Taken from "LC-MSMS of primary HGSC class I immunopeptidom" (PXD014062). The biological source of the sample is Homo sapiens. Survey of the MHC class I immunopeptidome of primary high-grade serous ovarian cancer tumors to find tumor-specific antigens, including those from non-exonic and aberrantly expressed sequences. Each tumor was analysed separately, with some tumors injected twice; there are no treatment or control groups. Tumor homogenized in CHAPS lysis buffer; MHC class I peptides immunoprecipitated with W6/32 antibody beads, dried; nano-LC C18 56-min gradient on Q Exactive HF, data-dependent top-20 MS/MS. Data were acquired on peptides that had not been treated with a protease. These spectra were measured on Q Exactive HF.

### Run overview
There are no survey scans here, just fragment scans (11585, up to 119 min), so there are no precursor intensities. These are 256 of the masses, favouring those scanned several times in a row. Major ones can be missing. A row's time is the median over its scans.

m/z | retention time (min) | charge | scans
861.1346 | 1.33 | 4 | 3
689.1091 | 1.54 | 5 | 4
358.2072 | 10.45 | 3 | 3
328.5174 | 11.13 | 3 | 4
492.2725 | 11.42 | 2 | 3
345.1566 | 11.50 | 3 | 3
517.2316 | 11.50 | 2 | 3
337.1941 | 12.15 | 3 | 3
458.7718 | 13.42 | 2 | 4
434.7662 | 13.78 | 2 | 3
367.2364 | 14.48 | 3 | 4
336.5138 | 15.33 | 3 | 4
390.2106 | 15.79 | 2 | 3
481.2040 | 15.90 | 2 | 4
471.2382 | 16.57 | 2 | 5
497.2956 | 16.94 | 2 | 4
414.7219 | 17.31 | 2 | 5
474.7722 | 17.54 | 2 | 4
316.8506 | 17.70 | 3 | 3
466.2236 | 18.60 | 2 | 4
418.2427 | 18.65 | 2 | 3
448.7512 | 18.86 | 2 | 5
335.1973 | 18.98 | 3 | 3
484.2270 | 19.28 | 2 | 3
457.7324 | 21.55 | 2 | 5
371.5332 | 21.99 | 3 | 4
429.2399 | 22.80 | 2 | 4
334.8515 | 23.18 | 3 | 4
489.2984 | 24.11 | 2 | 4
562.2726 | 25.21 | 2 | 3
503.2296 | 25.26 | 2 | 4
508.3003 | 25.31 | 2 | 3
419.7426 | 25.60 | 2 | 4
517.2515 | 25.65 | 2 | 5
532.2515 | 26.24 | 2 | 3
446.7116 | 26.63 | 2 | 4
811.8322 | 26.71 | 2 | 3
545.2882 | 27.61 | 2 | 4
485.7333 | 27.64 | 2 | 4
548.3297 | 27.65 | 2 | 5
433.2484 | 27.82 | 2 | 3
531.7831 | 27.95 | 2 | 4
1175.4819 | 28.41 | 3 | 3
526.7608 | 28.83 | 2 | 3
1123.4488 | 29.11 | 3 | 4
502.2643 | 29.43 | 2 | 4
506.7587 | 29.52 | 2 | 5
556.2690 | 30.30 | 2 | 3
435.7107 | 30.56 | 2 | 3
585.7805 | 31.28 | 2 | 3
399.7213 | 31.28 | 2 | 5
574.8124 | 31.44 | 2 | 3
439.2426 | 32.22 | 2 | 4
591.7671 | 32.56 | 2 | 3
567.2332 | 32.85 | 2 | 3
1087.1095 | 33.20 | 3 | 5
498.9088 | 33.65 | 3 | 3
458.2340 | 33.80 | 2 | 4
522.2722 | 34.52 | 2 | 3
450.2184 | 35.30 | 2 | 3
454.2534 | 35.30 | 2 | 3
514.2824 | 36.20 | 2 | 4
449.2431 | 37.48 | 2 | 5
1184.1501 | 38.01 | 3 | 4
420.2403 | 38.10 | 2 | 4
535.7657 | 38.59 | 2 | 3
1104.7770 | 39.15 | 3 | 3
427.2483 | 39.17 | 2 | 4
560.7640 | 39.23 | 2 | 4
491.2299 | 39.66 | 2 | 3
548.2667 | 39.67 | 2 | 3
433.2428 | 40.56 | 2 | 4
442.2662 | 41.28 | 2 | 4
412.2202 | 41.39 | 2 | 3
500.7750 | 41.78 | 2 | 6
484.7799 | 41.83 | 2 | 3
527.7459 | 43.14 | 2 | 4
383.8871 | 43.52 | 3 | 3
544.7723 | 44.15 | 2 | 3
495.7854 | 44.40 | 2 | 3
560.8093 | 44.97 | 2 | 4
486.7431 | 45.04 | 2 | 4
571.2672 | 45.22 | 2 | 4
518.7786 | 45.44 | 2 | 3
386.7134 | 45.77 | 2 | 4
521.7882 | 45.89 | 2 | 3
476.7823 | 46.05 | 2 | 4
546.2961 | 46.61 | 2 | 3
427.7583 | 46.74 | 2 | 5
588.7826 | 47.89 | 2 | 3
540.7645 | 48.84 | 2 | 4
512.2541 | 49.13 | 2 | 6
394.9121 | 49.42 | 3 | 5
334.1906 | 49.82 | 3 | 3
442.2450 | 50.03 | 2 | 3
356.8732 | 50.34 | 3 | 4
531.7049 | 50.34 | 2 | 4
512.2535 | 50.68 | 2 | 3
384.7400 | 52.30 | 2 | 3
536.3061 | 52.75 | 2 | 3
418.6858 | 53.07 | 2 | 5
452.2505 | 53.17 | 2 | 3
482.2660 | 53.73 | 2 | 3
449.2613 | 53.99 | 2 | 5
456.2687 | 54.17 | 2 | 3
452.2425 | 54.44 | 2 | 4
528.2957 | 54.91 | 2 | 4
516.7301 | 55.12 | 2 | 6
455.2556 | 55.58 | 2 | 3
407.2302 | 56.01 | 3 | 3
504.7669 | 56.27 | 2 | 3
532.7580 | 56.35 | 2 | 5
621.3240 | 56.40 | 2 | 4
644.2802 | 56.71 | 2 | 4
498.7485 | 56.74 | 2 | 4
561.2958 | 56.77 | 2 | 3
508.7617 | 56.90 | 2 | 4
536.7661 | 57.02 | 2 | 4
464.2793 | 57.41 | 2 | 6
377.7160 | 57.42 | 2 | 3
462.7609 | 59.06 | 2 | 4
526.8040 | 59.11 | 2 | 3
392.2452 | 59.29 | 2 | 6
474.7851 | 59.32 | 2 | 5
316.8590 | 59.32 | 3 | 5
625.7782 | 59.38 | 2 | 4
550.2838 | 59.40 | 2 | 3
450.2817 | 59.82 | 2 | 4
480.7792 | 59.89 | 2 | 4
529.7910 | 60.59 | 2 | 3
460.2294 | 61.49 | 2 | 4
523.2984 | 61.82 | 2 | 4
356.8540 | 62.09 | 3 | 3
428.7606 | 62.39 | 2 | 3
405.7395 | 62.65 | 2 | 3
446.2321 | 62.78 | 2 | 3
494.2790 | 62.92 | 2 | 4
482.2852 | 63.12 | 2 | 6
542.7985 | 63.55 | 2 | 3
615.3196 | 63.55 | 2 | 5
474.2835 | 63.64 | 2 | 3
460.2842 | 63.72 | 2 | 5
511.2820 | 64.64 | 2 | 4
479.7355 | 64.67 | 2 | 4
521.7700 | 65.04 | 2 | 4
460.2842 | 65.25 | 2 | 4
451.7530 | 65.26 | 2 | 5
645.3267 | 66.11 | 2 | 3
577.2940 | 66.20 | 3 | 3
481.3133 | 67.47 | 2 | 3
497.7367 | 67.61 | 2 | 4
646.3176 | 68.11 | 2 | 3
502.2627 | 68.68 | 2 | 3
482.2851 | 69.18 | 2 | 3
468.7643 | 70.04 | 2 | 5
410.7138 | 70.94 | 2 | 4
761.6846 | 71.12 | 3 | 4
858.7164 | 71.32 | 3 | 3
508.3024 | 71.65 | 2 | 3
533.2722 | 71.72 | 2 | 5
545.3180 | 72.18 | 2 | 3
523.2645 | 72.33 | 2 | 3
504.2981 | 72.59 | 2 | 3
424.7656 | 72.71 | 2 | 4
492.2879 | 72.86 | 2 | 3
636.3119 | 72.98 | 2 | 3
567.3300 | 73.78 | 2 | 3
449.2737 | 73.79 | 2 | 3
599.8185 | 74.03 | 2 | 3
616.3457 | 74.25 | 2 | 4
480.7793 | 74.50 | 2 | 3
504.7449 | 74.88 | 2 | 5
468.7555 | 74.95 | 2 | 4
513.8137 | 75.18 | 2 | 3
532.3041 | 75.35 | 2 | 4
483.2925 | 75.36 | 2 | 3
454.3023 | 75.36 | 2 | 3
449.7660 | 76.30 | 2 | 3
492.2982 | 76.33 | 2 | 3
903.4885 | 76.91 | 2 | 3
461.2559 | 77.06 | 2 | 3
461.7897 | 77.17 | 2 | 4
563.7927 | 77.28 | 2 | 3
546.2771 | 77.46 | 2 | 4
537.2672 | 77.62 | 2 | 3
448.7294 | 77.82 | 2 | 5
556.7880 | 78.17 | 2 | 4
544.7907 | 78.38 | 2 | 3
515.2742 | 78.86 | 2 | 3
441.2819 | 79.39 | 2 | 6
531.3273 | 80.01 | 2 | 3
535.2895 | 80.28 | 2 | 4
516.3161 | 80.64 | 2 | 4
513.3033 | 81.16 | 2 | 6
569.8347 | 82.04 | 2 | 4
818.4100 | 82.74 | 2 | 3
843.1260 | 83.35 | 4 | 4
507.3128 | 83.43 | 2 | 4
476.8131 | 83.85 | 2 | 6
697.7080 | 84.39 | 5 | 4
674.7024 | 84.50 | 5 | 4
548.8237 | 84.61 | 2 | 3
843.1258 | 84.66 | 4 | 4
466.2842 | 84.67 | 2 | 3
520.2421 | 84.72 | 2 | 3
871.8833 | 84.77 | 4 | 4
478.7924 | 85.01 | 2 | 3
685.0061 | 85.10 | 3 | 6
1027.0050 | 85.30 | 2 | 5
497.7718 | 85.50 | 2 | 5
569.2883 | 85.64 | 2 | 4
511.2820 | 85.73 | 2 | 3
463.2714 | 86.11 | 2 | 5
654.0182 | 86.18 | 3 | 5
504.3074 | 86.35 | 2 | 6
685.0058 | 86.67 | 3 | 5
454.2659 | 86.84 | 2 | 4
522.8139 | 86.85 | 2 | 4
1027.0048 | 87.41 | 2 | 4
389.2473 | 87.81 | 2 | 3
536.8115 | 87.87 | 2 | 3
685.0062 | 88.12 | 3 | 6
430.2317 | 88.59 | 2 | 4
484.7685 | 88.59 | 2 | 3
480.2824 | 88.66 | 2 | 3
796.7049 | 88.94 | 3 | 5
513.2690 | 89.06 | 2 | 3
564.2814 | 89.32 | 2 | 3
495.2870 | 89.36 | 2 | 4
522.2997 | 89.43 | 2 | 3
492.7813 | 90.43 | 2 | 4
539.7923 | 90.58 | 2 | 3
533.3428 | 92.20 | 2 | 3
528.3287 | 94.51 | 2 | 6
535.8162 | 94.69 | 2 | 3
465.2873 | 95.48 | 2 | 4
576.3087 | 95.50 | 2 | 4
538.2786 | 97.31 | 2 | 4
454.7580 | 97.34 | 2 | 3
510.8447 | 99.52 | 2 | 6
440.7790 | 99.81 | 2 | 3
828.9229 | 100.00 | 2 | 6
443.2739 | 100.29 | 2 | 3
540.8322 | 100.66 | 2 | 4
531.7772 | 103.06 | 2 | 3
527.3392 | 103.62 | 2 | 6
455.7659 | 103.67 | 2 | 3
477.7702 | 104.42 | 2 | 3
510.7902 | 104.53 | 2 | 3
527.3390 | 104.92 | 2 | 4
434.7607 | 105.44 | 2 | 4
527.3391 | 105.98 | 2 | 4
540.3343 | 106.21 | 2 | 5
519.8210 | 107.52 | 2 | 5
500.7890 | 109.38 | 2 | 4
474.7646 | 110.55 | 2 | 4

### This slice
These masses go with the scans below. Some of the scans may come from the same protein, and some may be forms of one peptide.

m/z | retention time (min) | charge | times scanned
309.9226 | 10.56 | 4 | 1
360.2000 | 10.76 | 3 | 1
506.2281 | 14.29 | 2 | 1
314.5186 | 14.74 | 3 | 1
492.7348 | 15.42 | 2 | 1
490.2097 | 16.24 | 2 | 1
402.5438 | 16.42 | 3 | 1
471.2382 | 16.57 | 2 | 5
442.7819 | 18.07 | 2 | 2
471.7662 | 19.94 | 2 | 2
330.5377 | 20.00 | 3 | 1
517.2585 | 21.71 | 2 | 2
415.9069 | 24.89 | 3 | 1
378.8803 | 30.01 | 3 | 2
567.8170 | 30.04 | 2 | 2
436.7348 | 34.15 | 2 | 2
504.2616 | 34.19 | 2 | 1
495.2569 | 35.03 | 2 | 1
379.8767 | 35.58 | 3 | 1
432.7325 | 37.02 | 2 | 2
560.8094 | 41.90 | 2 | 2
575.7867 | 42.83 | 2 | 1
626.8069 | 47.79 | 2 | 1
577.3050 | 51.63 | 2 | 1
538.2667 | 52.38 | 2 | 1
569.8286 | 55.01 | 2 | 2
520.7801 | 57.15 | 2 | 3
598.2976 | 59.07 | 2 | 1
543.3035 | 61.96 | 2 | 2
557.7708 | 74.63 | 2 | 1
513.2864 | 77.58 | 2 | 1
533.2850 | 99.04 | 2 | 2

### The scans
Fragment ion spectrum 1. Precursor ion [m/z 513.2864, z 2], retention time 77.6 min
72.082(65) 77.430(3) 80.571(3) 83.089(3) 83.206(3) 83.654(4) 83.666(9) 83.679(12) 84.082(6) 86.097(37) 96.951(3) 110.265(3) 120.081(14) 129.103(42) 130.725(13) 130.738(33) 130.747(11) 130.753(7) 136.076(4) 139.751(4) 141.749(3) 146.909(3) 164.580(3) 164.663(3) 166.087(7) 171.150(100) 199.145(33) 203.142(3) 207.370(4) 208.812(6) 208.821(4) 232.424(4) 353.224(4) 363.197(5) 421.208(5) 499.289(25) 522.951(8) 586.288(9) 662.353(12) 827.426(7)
Identified fragments: nothing assigned
Candidates: no confident match

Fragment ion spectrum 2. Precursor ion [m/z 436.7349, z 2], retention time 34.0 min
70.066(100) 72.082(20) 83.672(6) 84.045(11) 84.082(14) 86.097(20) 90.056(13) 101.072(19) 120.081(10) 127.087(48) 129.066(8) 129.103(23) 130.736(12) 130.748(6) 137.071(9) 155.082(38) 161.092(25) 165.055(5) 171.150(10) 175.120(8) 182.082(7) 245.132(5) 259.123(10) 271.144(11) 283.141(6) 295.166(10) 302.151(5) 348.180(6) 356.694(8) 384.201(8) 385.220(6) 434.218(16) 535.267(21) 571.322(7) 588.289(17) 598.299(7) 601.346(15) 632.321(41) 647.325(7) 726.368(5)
Identified fragments: 90.056 = y1, 161.092 = y2, 571.322 = y6, 155.082 = b2, 302.151 = b3, 356.694 = b7(2+), 137.071 = b2-H2O, 348.180 = b7-NH3(2+), 127.087 = a2, 283.141 = GPQ internal, 70.066 = imm P, 84.045 = imm Q-NH3, 84.082 = imm K-NH3, 101.072 = imm Q, 120.081 = imm F
Candidates:
#1 GPFKGPQAA - 95%
Source protein: Synaptopodin-2 (SYNPO2, Q9UMS6)

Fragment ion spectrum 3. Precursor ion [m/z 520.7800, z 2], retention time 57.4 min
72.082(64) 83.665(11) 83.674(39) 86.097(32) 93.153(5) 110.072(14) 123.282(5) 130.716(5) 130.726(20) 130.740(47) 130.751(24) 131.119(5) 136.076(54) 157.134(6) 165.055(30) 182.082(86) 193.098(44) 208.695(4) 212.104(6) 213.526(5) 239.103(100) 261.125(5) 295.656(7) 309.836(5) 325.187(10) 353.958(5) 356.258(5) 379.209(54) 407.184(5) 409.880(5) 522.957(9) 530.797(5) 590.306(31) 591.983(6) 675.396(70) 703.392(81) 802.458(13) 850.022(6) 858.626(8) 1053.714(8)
Identified fragments: 182.082 = y1, 239.103 = y2, 379.209 = b3, 590.306 = b5, 295.656 = b5(2+), 703.392 = b6, 802.458 = b7, 675.396 = a6, 212.104 = PN internal, 325.187 = PNI internal, 72.082 = imm V, 86.097 = imm L/I, 110.072 = imm H, 136.076 = imm Y
Candidates:
#1 LQHPNIVGY - 99%
Source protein: Eukaryotic translation initiation factor 2-alpha kinase 1 (EIF2AK1, Q9BQI3)

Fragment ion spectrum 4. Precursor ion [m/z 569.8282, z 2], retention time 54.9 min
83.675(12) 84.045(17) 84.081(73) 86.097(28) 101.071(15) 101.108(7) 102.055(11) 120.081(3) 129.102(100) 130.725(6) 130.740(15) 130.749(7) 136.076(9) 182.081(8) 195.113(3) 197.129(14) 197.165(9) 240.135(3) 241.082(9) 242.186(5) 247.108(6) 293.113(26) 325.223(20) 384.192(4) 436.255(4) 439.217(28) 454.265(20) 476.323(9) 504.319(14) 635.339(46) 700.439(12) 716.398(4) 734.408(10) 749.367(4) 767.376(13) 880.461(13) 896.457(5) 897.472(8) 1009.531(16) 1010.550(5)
Identified fragments: 182.081 = y1, 439.217 = y3, 635.339 = y5, 734.408 = y6, 897.472 = y7, 1010.550 = y8, 242.186 = b2, 504.319 = b4, 700.439 = b6, 293.113 = y2-H2O, 716.398 = y6-H2O, 101.108 = a1, 476.323 = a4, 325.223 = PVK internal, 454.265 = PVKE internal, 84.045 = imm E-H2O, 84.081 = imm K-NH3, 86.097 = imm L/I, 102.055 = imm E, 136.076 = imm Y
Candidates:
#1 KLYVPVKEY - 99%
Source protein: KH domain-containing RNA-binding protein QKI (QKI, Q96PU8)

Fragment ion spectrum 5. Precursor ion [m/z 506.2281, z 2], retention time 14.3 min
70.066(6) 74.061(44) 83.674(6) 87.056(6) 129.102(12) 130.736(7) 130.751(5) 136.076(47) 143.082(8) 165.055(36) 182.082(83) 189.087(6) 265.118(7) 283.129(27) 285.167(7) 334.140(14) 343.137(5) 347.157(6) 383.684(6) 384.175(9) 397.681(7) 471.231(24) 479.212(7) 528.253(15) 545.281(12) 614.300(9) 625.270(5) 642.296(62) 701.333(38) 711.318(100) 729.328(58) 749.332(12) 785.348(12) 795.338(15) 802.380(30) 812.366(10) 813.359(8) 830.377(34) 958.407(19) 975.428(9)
Identified fragments: 182.082 = y1, 283.129 = y2, 285.167 = b2, 471.231 = b4, 528.253 = b5, 642.296 = b6, 729.328 = b7, 830.377 = b8, 265.118 = y2-H2O, 625.270 = b6-NH3, 711.318 = b7-H2O, 812.366 = b8-H2O, 614.300 = a6, 701.333 = a7, 802.380 = a8, 189.087 = ST internal, 74.061 = imm T, 87.056 = imm N, 136.076 = imm Y
Candidates:
#1 RQGEGNSTY - 99%
Source protein: DnaJ homolog subfamily C member 18 (DNAJC18, Q9H819)

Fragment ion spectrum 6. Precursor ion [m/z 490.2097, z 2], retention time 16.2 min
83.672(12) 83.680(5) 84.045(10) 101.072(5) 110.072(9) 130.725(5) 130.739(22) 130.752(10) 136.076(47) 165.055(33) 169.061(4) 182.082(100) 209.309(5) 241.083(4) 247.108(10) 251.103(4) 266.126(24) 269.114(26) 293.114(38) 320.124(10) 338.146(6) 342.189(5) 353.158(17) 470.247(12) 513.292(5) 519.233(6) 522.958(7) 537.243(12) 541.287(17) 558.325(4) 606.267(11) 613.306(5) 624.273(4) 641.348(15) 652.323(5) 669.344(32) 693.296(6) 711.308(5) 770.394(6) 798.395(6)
Identified fragments: 182.082 = y1, 269.114 = y2, 266.126 = b2, 353.158 = b3, 537.243 = b5, 624.273 = b6, 711.308 = b7, 251.103 = y2-H2O, 519.233 = b5-H2O, 606.267 = b6-H2O, 693.296 = b7-H2O, 84.045 = imm Q-NH3, 101.072 = imm Q, 110.072 = imm H, 136.076 = imm Y
Candidates:
#1 HQSPSSSSY - 99%
Source protein: Zinc finger and BTB domain-containing protein 43 (ZBTB43, O43298)

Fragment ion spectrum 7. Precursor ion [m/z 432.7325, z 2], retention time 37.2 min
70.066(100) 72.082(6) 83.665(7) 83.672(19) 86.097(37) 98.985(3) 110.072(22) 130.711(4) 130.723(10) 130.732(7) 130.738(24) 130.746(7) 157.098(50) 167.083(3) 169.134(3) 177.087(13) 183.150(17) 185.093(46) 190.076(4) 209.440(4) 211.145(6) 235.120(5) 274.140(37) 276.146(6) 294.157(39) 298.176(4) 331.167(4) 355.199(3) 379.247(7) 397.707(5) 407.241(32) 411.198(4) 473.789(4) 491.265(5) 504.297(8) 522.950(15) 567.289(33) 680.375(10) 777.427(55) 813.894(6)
Identified fragments: 177.087 = y2, 274.140 = y3, 411.198 = y4, 567.289 = y6, 680.375 = y7, 777.427 = y8, 185.093 = b2, 298.176 = b3, 355.199 = b4, 167.083 = b2-H2O, 157.098 = a2, 183.150 = PL-CO internal, 211.145 = PL internal, 235.120 = HP internal, 294.157 = GVH internal, 407.241 = LGVH internal, 504.297 = PLGVH internal, 70.066 = imm P, 72.082 = imm V, 86.097 = imm L/I, 110.072 = imm H
Candidates:
#1 SPLGVHPSA - 99%
Source protein: Zinc finger E-box-binding homeobox 2 (ZEB2, O60315)

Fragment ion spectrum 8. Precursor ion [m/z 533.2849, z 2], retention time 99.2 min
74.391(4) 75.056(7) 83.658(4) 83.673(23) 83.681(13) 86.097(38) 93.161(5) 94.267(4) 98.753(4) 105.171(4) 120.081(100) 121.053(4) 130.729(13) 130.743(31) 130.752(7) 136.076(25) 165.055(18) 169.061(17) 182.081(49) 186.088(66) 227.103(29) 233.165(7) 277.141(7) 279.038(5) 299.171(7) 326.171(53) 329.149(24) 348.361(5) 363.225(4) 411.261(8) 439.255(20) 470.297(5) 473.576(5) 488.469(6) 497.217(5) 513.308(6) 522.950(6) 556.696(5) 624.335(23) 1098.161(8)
Identified fragments: 182.081 = y1, 329.149 = y2, 186.088 = b2, 299.171 = b3, 624.335 = b6, 169.061 = b2-NH3, 227.103 = PE internal, 326.171 = PEV internal, 439.255 = IPEV internal, 86.097 = imm L/I, 120.081 = imm F, 136.076 = imm Y
Candidates:
#1 GQIPEVIFY - 99%
Source protein: BTB/POZ domain-containing protein 2 (BTBD2, Q9BX70)

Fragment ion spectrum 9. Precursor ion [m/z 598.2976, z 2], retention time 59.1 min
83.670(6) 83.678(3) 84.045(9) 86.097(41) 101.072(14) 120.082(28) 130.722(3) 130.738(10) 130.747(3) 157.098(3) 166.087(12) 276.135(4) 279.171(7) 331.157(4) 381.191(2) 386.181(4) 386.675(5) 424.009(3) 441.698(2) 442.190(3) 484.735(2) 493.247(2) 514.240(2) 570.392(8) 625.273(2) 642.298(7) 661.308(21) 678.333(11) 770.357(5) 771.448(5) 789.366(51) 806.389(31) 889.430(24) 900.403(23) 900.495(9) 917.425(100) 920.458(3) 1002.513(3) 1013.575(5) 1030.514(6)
Identified fragments: 166.087 = y1, 279.171 = y2, 920.458 = y7, 276.135 = b2, 661.308 = b5, 331.157 = b5(2+), 789.366 = b6, 917.425 = b7, 1030.514 = b8, 386.181 = b6-H2O(2+), 386.675 = b6-NH3(2+), 900.403 = b7-NH3, 889.430 = a7, 1002.513 = a8, 514.240 = QRND internal, 84.045 = imm Q-NH3, 86.097 = imm L/I, 101.072 = imm Q, 120.082 = imm F
Candidates:
#1 FQRNDQQIF - 99%
Source protein: Ubiquitin carboxyl-terminal hydrolase 40 (USP40, Q9NVE5)

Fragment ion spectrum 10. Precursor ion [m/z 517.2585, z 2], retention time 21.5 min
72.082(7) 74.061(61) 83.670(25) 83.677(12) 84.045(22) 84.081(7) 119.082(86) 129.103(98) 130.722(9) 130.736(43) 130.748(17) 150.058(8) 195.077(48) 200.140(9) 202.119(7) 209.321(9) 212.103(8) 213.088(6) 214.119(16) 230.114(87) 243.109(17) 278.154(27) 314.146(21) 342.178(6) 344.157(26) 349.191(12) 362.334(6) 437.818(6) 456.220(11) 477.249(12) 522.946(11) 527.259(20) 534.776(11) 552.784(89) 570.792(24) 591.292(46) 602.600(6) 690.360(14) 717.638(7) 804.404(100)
Identified fragments: 150.058 = y1, 278.154 = y2, 349.191 = y3, 477.249 = y4, 591.292 = y5, 690.360 = y6, 804.404 = y7, 230.114 = b2, 344.157 = b3, 212.103 = b2-H2O, 213.088 = b2-NH3, 74.061 = a1, 202.119 = a2, 314.146 = NQA internal, 342.178 = QNV internal, 456.220 = QNVN internal, 72.082 = imm V, 84.045 = imm Q-NH3, 84.081 = imm K-NH3
Candidates:
#1 TQNVNQAKM - 99%
Source protein: Melanoma-associated antigen D1 (MAGED1, Q9Y5V3)

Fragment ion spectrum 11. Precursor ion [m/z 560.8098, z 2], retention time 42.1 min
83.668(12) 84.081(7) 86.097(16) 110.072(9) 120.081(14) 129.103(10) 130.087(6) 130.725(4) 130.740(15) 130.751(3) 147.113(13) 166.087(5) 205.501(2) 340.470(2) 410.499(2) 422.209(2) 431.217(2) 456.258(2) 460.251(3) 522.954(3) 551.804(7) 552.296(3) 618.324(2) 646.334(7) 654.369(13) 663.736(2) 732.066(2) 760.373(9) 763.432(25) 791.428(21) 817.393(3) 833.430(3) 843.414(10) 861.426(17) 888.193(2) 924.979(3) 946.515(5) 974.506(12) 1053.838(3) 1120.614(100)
Identified fragments: nothing assigned
Candidates: none found

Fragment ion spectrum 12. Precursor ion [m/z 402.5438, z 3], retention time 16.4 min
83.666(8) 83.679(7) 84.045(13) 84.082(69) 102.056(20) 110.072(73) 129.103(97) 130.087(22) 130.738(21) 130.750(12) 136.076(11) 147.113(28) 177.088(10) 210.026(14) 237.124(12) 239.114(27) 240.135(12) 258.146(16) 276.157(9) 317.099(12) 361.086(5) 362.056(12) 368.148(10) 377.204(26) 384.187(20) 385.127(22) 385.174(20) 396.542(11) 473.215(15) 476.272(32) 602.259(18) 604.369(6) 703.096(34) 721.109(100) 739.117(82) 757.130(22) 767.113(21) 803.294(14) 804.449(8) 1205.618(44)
Identified fragments: 147.113 = y1, 276.157 = y2, 377.204 = y3, 476.272 = y4, 604.369 = y5, 804.449 = y7, 239.114 = b2, 473.215 = b4, 602.259 = b5, 129.103 = y1-H2O, 130.087 = y1-NH3, 258.146 = y2-H2O, 396.542 = prec-H2O(3+), 1205.618 = prec, 84.045 = imm E-H2O, 84.082 = imm K-NH3, 102.056 = imm E, 110.072 = imm H, 136.076 = imm Y
Candidates:
#1 HTYAEKVTEK - 99%
Source protein: Zinc finger FYVE domain-containing protein 26 (ZFYVE26, Q68DK2)

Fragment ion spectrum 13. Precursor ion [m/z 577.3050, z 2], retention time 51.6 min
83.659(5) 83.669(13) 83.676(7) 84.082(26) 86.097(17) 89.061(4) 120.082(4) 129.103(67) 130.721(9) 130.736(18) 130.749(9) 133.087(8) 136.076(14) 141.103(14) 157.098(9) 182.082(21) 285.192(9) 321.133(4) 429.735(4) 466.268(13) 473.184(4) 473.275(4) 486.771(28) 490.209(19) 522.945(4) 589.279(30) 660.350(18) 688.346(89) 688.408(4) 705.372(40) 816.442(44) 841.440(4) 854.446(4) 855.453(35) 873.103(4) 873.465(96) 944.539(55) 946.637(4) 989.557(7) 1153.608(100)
Identified fragments: 182.082 = y1, 466.268 = y4, 490.209 = b4, 589.279 = b5, 688.346 = b6, 816.442 = b7, 873.465 = b8, 486.771 = b9(2+), 473.184 = b4-NH3, 855.453 = b8-H2O, 660.350 = a6, 1153.608 = prec, 129.103 = GV-CO internal, 157.098 = GV internal, 285.192 = VKG internal, 84.082 = imm K-NH3, 136.076 = imm Y
Candidates:
#1 RMSDVVKGVY - 99%
Source protein: La-related protein 4 (LARP4, Q71RC2)

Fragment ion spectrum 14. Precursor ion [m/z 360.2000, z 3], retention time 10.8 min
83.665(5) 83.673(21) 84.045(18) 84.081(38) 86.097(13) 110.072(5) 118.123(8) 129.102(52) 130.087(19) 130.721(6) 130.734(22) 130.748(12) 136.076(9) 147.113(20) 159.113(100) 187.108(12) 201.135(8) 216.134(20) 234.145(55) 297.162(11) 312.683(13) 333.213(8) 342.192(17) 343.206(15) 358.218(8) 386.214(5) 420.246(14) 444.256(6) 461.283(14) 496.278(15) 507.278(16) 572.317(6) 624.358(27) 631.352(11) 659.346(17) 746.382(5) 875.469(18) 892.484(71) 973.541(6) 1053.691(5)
Identified fragments: 147.113 = y1, 234.145 = y2, 333.213 = y3, 420.246 = y4, 507.278 = y5, 892.484 = y8, 496.278 = y9(2+), 187.108 = b2, 343.206 = b3, 444.256 = b4, 572.317 = b5, 659.346 = b6, 746.382 = b7, 129.102 = y1-H2O, 130.087 = y1-NH3, 216.134 = y2-H2O, 875.469 = y8-NH3, 973.541 = y9-H2O, 159.113 = a2, 631.352 = a6, 386.214 = RTQ internal, 84.045 = imm Q-NH3, 84.081 = imm K-NH3
Candidates:
#1 SVRTQSSVSK - 99%
Source protein: Synaptopodin-2 (SYNPO2, Q9UMS6)

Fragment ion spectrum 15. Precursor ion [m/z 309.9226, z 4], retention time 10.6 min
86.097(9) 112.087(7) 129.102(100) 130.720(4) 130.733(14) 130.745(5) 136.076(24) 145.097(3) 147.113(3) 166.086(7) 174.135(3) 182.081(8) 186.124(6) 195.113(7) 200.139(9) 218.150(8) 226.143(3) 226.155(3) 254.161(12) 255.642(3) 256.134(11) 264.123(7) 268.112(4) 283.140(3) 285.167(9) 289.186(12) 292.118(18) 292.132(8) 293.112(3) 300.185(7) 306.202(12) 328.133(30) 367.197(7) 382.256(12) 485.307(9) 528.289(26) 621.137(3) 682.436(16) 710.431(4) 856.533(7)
Identified fragments: 182.081 = y1, 367.197 = y3, 285.167 = b2, 528.289 = b4, 255.642 = b4-H2O(2+), 256.134 = b4-NH3(2+), 112.087 = imm R-NH3, 136.076 = imm Y
Candidates:
#1 RQKDVKDGKY - 90%
Source protein: Small ribosomal subunit protein uS13 (RPS18, P62269)

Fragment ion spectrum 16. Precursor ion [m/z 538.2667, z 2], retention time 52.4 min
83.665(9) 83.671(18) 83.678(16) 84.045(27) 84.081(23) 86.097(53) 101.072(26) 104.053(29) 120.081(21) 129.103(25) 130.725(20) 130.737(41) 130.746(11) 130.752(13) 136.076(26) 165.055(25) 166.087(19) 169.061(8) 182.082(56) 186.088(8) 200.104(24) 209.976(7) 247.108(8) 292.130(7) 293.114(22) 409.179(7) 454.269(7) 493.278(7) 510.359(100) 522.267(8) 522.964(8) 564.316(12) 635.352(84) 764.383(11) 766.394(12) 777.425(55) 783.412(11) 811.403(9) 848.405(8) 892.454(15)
Identified fragments: 182.082 = y1, 493.278 = b4, 564.316 = b5, 635.352 = b6, 766.394 = b7, 292.130 = y2-H2O, 293.114 = y2-NH3, 84.045 = imm E-H2O, 86.097 = imm L/I, 101.072 = imm Q, 104.053 = imm M, 136.076 = imm Y
Candidates:
#1 ILHEAAMQY - 99%
Source protein: Dedicator of cytokinesis protein 9 (DOCK9, Q9BZ29)

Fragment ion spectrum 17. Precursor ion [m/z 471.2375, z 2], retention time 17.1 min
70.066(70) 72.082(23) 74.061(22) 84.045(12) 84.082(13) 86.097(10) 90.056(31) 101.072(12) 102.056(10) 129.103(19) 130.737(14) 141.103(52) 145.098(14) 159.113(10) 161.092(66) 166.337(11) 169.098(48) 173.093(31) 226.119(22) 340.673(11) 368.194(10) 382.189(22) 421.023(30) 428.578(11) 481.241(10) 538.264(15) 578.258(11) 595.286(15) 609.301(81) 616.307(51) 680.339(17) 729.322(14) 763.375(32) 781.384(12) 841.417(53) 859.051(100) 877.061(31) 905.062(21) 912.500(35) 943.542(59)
Identified fragments: 90.056 = y1, 161.092 = y2, 169.098 = b2, 481.241 = b5, 609.301 = b6, 680.339 = b7, 781.384 = b8, 763.375 = b8-H2O, 141.103 = a2, 538.264 = PPTNQ internal, 70.066 = imm P, 74.061 = imm T, 84.045 = imm Q-NH3, 101.072 = imm Q
Candidates:
#1 APPTNQATAA - 99%
Source protein: Melanoma-associated antigen D1 (MAGED1, Q9Y5V3)

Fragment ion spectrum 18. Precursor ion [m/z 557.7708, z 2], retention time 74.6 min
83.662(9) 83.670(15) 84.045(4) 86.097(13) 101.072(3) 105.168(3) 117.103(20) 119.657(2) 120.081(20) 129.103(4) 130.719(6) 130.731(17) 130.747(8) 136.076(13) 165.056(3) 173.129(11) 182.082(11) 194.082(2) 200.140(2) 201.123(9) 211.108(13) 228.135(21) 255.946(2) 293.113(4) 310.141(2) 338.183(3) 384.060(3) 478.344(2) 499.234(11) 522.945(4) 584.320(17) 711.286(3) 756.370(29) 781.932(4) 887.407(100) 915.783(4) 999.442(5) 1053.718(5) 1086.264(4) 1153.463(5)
Identified fragments: 182.082 = y1, 338.183 = y2, 584.320 = y4, 756.370 = y6, 887.407 = y7, 228.135 = b2, 499.234 = y8-H2O(2+), 211.108 = b2-NH3, 200.140 = a2, 84.045 = imm Q-NH3, 101.072 = imm Q, 120.081 = imm F, 136.076 = imm Y
Candidates:
#1 VQMGDFVRY - 99%
Source protein: Peptidyl-prolyl cis-trans isomerase FKBP10 (FKBP10, Q96AY3)

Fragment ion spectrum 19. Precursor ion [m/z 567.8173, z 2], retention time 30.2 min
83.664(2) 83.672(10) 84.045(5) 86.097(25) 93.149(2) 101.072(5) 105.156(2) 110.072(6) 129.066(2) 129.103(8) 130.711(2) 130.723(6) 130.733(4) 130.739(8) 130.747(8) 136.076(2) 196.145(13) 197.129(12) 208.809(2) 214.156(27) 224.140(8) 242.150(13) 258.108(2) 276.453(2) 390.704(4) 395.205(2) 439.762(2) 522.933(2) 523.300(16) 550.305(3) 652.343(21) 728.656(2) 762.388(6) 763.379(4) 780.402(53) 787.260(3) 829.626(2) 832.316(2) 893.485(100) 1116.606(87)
Identified fragments: 395.205 = y3, 523.300 = y4, 652.343 = y5, 780.402 = y6, 390.704 = y6(2+), 893.485 = y7, 242.150 = b2, 762.388 = y6-H2O, 763.379 = y6-NH3, 224.140 = b2-H2O, 439.762 = b7-H2O(2+), 101.072 = a1, 214.156 = a2, 258.108 = QE internal, 84.045 = imm E-H2O, 86.097 = imm L/I, 136.076 = imm Y
Candidates:
#1 QIIQEKRGY - 99%
Source protein: Interferon-induced transmembrane protein 1 (IFITM1, P13164)

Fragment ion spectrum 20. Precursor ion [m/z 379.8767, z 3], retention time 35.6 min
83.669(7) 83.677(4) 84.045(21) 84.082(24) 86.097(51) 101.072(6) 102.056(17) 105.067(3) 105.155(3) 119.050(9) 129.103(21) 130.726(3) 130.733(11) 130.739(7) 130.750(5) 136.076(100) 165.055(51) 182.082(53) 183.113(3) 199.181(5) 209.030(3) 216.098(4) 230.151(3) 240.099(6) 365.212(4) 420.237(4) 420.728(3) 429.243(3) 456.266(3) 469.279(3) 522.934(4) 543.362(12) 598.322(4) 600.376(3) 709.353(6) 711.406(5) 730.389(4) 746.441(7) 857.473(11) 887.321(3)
Identified fragments: 182.082 = y1, 230.151 = b2, 600.376 = b5, 365.212 = b6(2+), 857.473 = b7, 429.243 = b7(2+), 469.279 = b4-H2O, 711.406 = b6-H2O, 420.237 = b7-H2O(2+), 420.728 = b7-NH3(2+), 84.045 = imm E-H2O, 84.082 = imm K-NH3, 86.097 = imm L/I, 101.072 = imm Q, 102.056 = imm E, 136.076 = imm Y
Candidates:
#1 KTKEIEQVY - 99%
Source protein: Periphilin-1 (PPHLN1, Q8NEY8)

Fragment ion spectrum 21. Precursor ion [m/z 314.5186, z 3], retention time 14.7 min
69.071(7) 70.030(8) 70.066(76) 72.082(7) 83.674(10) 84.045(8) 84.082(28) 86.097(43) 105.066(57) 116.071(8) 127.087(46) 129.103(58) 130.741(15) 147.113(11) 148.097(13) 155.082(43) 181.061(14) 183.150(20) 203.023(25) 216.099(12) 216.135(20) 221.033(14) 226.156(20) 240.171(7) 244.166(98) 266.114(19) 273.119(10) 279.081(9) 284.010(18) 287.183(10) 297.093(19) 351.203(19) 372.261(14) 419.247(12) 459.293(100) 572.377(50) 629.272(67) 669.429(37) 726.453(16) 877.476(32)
Identified fragments: 147.113 = y1, 244.166 = y2, 372.261 = y3, 459.293 = y4, 572.377 = y5, 669.429 = y6, 726.453 = y7, 216.099 = b2, 273.119 = b3, 129.103 = y1-H2O, 226.156 = y2-H2O, 419.247 = y8-NH3(2+), 127.087 = GP-CO internal, 155.082 = GP internal, 216.135 = SK internal, 70.066 = imm P, 84.045 = imm Q-NH3, 84.082 = imm K-NH3, 86.097 = imm L/I
Candidates:
#1 SQGPISKPK - 99%
Source protein: Bromodomain-containing protein 2 (BRD2, P25440)

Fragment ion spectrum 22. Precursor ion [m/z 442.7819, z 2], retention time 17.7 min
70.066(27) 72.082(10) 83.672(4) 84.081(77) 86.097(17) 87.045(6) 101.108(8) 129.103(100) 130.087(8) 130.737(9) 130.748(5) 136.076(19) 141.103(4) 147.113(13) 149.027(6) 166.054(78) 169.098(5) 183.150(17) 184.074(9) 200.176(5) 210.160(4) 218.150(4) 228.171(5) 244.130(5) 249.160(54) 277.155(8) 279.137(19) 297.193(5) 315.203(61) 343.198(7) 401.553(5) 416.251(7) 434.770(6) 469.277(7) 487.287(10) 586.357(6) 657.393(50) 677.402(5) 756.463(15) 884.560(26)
Identified fragments: 147.113 = y1, 218.150 = y2, 315.203 = y3, 416.251 = y4, 487.287 = y5, 586.357 = y6, 657.393 = y7, 756.463 = y8, 228.171 = b2, 129.103 = y1-H2O, 130.087 = y1-NH3, 297.193 = y3-H2O, 469.277 = y5-H2O, 210.160 = b2-H2O, 101.108 = a1, 200.176 = a2, 884.560 = prec, 343.198 = AVAT internal, 70.066 = imm P, 72.082 = imm V, 84.081 = imm K-NH3
Candidates:
#1 KVAVATPAK - 99%
Source protein: Nucleolin (NCL, P19338)

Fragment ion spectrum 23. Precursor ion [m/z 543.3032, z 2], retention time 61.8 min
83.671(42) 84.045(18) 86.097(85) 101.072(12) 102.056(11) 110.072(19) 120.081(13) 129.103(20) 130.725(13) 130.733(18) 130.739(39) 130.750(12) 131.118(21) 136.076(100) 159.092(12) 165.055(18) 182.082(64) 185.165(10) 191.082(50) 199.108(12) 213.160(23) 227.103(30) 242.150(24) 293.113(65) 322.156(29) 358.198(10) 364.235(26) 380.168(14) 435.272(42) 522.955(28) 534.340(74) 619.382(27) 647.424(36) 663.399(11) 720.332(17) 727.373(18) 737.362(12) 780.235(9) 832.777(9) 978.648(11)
Identified fragments: 182.082 = y1, 364.235 = b3, 435.272 = b4, 534.340 = b5, 647.424 = b6, 293.113 = y2-H2O, 185.165 = VI-CO internal, 213.160 = VI internal, 242.150 = IQ internal, 84.045 = imm E-H2O, 86.097 = imm L/I, 101.072 = imm Q, 102.056 = imm E, 110.072 = imm H, 136.076 = imm Y
Candidates:
#1 IIHAVIQEY - 99%
Source protein: Translocating chain-associated membrane protein 1 (TRAM1, Q15629)

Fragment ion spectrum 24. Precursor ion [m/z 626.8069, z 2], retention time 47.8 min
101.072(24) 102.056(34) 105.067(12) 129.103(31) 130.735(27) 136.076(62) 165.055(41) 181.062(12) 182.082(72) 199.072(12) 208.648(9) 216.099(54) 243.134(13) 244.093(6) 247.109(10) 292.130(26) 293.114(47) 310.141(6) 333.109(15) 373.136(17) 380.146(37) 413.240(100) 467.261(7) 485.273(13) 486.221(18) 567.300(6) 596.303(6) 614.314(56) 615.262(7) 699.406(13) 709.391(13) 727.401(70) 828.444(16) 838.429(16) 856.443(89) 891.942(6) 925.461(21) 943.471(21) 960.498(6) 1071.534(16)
Identified fragments: 182.082 = y1, 310.141 = y2, 485.273 = b4, 614.314 = b5, 727.401 = b6, 856.443 = b7, 943.471 = b8, 1071.534 = b9, 292.130 = y2-H2O, 293.114 = y2-NH3, 380.146 = y3-NH3, 467.261 = b4-H2O, 596.303 = b5-H2O, 709.391 = b6-H2O, 838.429 = b7-H2O, 925.461 = b8-H2O, 699.406 = a6, 828.444 = a7, 216.099 = SQ internal, 243.134 = EL internal, 244.093 = NE internal, 373.136 = NEE internal, 486.221 = INEE internal, 101.072 = imm Q, 102.056 = imm E, 136.076 = imm Y
Candidates:
#1 KINEELESQY - 99%
Source protein: Small acidic protein (SMAP, O00193)

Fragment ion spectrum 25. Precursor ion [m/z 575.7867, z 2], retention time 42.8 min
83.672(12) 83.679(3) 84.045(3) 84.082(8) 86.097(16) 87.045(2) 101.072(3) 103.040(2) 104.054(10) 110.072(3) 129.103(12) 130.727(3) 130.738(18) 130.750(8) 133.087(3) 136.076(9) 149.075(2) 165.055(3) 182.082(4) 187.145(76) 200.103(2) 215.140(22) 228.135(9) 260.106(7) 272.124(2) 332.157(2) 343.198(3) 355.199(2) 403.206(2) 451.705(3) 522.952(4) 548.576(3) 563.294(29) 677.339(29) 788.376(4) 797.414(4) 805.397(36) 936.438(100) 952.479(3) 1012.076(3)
Identified fragments: 182.082 = y1, 563.294 = y4, 677.339 = y5, 805.397 = y6, 403.206 = y6(2+), 936.438 = y7, 215.140 = b2, 788.376 = y6-NH3, 187.145 = a2, 260.106 = MQ internal, 84.045 = imm Q-NH3, 86.097 = imm L/I, 101.072 = imm Q, 104.054 = imm M, 136.076 = imm Y
Candidates:
#1 TIMQNPRQY - 99%
Source protein: Small ribosomal subunit protein uS13 (RPS18, P62269)

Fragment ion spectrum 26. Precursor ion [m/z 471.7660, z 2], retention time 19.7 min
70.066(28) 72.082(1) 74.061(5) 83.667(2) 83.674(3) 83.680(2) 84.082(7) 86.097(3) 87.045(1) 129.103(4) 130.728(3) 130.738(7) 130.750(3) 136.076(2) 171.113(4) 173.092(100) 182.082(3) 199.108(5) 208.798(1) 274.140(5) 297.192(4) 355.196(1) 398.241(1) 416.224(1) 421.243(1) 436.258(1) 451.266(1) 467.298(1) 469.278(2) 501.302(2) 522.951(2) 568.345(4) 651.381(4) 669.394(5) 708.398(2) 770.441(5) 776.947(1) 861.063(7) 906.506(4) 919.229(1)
Identified fragments: 173.092 = y2, 274.140 = y3, 421.243 = y9(2+), 199.108 = b2, 398.241 = b4, 469.278 = b5, 568.345 = b6, 669.394 = b7, 770.441 = b8, 451.266 = b5-H2O, 651.381 = b7-H2O, 74.061 = a1, 171.113 = a2, 297.192 = PAK internal, 467.298 = PAKAV internal, 70.066 = imm P, 72.082 = imm V, 84.082 = imm K-NH3
Candidates:
#1 TPAKAVTTPG - 99%
Source protein: Nucleolin (NCL, P19338)

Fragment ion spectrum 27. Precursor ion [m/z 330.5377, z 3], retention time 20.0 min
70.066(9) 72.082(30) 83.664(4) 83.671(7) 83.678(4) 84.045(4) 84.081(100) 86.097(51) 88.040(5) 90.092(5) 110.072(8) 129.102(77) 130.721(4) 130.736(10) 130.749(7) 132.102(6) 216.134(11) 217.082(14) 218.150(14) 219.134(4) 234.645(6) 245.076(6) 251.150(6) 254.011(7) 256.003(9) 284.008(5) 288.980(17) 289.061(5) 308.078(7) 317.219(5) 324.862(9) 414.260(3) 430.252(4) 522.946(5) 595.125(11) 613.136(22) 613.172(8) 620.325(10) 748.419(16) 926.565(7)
Identified fragments: 132.102 = y1, 219.134 = y2, 620.325 = y6, 748.419 = y7, 234.645 = b4-NH3(2+), 324.862 = prec-NH3(3+), 84.081 = imm K-NH3, 86.097 = imm L/I, 88.040 = imm D
Candidates:
#1 KLKDASKSL - 90%
#2 KISADKKSL - 5%
The evidence is split between these peptides.
Source protein: COMM domain-containing protein 3 (COMMD3, Q9UBI1)

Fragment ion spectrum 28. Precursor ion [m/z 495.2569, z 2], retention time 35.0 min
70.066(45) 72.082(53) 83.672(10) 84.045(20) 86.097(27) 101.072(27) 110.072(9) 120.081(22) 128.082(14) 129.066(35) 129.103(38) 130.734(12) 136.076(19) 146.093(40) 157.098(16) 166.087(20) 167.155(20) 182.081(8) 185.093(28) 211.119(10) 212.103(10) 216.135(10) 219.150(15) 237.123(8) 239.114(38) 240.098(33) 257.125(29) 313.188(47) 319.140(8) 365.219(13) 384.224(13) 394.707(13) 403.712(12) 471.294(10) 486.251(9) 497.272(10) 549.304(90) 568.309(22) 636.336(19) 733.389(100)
Identified fragments: 166.087 = y1, 237.123 = y2, 365.219 = y3, 549.304 = y5, 636.336 = y6, 733.389 = y7, 257.125 = b2, 239.114 = b2-H2O, 240.098 = b2-NH3, 403.712 = b8-H2O(2+), 101.072 = a1, 486.251 = prec-H2O(2+), 157.098 = PS-CO internal, 185.093 = PS internal, 216.135 = SK internal, 313.188 = PSK internal, 384.224 = PSKA internal, 497.272 = PSPSK internal, 568.309 = PSPSKA internal, 70.066 = imm P, 84.045 = imm Q-NH3, 120.081 = imm F
Candidates:
#1 QQPSPSKAF - 99%
Source protein: Tensin-3 (TNS3, Q68CZ2)

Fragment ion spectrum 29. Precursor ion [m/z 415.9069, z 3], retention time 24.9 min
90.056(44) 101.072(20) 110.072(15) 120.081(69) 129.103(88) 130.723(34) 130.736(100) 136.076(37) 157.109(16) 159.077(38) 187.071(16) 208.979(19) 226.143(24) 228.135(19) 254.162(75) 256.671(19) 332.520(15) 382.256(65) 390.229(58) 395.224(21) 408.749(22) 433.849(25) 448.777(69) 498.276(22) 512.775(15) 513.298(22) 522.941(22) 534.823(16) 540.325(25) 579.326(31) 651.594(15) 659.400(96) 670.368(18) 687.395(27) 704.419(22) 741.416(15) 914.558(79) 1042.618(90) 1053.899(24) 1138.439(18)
Identified fragments: 90.056 = y1, 254.162 = b2, 382.256 = b3, 540.325 = b5, 687.395 = b6, 914.558 = b8, 1042.618 = b9, 187.071 = y2-NH3, 226.143 = b4-H2O(2+), 670.368 = b6-NH3, 448.777 = b8-H2O(2+), 513.298 = b9-NH3(2+), 659.400 = a6, 159.077 = SA internal, 228.135 = VQ internal, 101.072 = imm Q, 120.081 = imm F
Candidates:
#1 RPKSAFKVQNA - 99%
Source protein: Melanoma-associated antigen D1 (MAGED1, Q9Y5V3)

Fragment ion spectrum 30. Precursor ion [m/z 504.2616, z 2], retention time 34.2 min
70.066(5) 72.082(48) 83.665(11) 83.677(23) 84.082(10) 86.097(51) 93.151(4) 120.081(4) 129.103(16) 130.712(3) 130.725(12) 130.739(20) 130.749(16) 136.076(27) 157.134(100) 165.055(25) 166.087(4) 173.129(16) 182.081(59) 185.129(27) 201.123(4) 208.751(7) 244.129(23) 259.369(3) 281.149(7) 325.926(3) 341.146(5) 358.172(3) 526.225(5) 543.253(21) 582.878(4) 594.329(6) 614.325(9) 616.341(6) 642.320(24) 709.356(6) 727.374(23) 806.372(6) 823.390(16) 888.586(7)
Identified fragments: 182.081 = y1, 281.149 = y2, 594.329 = y5, 709.356 = y6, 823.390 = y7, 185.129 = b2, 727.374 = b7, 806.372 = y7-NH3, 157.134 = a2, 244.129 = DK internal, 358.172 = NDK internal, 72.082 = imm V, 84.082 = imm K-NH3, 86.097 = imm L/I, 136.076 = imm Y
Candidates:
#1 ALNDKGQVY - 99%
Source protein: Probable E3 ubiquitin-protein ligase HERC4 (HERC4, Q5GLZ8)

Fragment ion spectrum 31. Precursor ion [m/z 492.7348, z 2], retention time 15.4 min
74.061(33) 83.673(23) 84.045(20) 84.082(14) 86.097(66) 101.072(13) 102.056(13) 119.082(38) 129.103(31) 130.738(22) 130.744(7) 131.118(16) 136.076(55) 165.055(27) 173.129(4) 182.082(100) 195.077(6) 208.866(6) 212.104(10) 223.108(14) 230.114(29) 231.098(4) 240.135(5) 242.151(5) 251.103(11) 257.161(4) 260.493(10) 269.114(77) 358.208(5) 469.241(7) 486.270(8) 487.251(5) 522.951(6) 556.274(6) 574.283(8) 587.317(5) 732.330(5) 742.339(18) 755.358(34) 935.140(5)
Identified fragments: 182.082 = y1, 269.114 = y2, 755.358 = y6, 230.114 = b2, 358.208 = b3, 486.270 = b4, 587.317 = b5, 251.103 = y2-H2O, 212.104 = b2-H2O, 469.241 = b4-NH3, 74.061 = a1, 231.098 = TE internal, 257.161 = QK internal, 487.251 = KQTE internal, 84.045 = imm E-H2O, 84.082 = imm K-NH3, 101.072 = imm Q, 102.056 = imm E, 136.076 = imm Y
Candidates:
#1 TQKQTESY - 99%
Source protein: Pre-mRNA-splicing factor 18 (PRPF18, Q99633)

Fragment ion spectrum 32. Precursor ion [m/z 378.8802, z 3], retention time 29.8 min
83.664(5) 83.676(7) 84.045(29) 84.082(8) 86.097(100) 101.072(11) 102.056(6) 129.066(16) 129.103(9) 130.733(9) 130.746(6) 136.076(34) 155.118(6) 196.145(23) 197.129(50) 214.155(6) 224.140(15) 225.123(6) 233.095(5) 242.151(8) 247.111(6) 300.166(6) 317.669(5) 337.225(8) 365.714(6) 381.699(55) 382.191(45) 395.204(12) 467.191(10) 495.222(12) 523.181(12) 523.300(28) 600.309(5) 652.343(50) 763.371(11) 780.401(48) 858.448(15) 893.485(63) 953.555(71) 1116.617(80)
Same neutral mass as scan 19, in a different charge state and at about the same time. Recurring here: scan 19's b2, y3, y4, y5, y6 and y7.
Identified fragments: 395.204 = y3, 523.300 = y4, 652.343 = y5, 780.401 = y6, 893.485 = y7, 242.151 = b2, 953.555 = b8, 317.669 = y5-H2O(2+), 763.371 = y6-NH3, 381.699 = y6-H2O(2+), 382.191 = y6-NH3(2+), 224.140 = b2-H2O, 225.123 = b2-NH3, 337.225 = b3-H2O, 101.072 = a1, 214.155 = a2, 84.045 = imm E-H2O, 84.082 = imm K-NH3, 86.097 = imm L/I, 102.056 = imm E, 136.076 = imm Y
Candidates:
#1 QIIQEKRGY - 99%
Source protein: Interferon-induced transmembrane protein 1 (IFITM1, P13164)

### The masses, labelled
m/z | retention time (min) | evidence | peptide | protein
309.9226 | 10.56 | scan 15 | RQKDVKDGKY | RPS18
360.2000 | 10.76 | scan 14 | SVRTQSSVSK | SYNPO2
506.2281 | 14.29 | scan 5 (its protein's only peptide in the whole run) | RQGEGNSTY | DNAJC18 (rests on one peptide)
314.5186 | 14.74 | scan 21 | SQGPISKPK | BRD2
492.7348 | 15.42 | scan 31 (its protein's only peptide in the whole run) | TQKQTESY | PRPF18 (rests on one peptide)
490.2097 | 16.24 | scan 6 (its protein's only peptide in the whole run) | HQSPSSSSY | ZBTB43 (rests on one peptide)
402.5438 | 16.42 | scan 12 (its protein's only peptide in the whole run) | HTYAEKVTEK | ZFYVE26 (rests on one peptide)
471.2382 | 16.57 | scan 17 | APPTNQATAA | MAGED1
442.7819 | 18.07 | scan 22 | KVAVATPAK | NCL
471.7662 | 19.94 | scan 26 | TPAKAVTTPG | NCL
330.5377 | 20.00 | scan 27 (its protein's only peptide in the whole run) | KLKDASKSL | COMMD3 (rests on one peptide)
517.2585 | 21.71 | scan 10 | TQNVNQAKM | MAGED1
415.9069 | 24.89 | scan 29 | RPKSAFKVQNA | MAGED1
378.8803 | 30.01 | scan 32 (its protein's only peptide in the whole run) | QIIQEKRGY | IFITM1 (rests on one peptide)
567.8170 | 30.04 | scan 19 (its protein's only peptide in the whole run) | QIIQEKRGY | IFITM1 (rests on one peptide)
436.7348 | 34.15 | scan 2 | GPFKGPQAA | SYNPO2
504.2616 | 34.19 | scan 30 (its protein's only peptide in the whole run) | ALNDKGQVY | HERC4 (rests on one peptide)
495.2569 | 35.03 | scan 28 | QQPSPSKAF | TNS3
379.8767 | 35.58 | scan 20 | KTKEIEQVY | PPHLN1
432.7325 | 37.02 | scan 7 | SPLGVHPSA | ZEB2
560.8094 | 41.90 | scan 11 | unknown | -
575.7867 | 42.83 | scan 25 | TIMQNPRQY | RPS18
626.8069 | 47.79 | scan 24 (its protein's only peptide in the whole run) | KINEELESQY | SMAP (rests on one peptide)
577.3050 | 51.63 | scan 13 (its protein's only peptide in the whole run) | RMSDVVKGVY | LARP4 (rests on one peptide)
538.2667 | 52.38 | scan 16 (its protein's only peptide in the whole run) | ILHEAAMQY | DOCK9 (rests on one peptide)
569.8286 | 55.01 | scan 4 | KLYVPVKEY | QKI
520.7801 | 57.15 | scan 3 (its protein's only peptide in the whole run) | LQHPNIVGY | EIF2AK1 (rests on one peptide)
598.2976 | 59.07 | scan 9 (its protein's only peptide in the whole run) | FQRNDQQIF | USP40 (rests on one peptide)
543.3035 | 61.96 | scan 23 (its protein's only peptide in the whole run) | IIHAVIQEY | TRAM1 (rests on one peptide)
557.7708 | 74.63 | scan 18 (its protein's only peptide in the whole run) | VQMGDFVRY | FKBP10 (rests on one peptide)
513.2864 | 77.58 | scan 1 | unknown | -
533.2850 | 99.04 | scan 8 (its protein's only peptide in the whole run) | GQIPEVIFY | BTBD2 (rests on one peptide)

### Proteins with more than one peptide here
- Scans 2 and 14: 2 peptides of Synaptopodin-2 (SYNPO2, Q9UMS6). These scans cover residues 543-552 and 826-834 of its 1093 residues.
- Scans 10, 17 and 29: 3 peptides of Melanoma-associated antigen D1 (MAGED1, Q9Y5V3). These scans cover residues 39-48, 73-83 and 197-205 of its 778 residues.
- Scans 15 and 25: 2 peptides of Small ribosomal subunit protein uS13 (RPS18, P62269). These scans cover residues 69-77 and 86-95 of its 152 residues.
- Scans 22 and 26: 2 peptides of Nucleolin (NCL, P19338). These scans cover residues 71-79 and 99-108 of its 710 residues.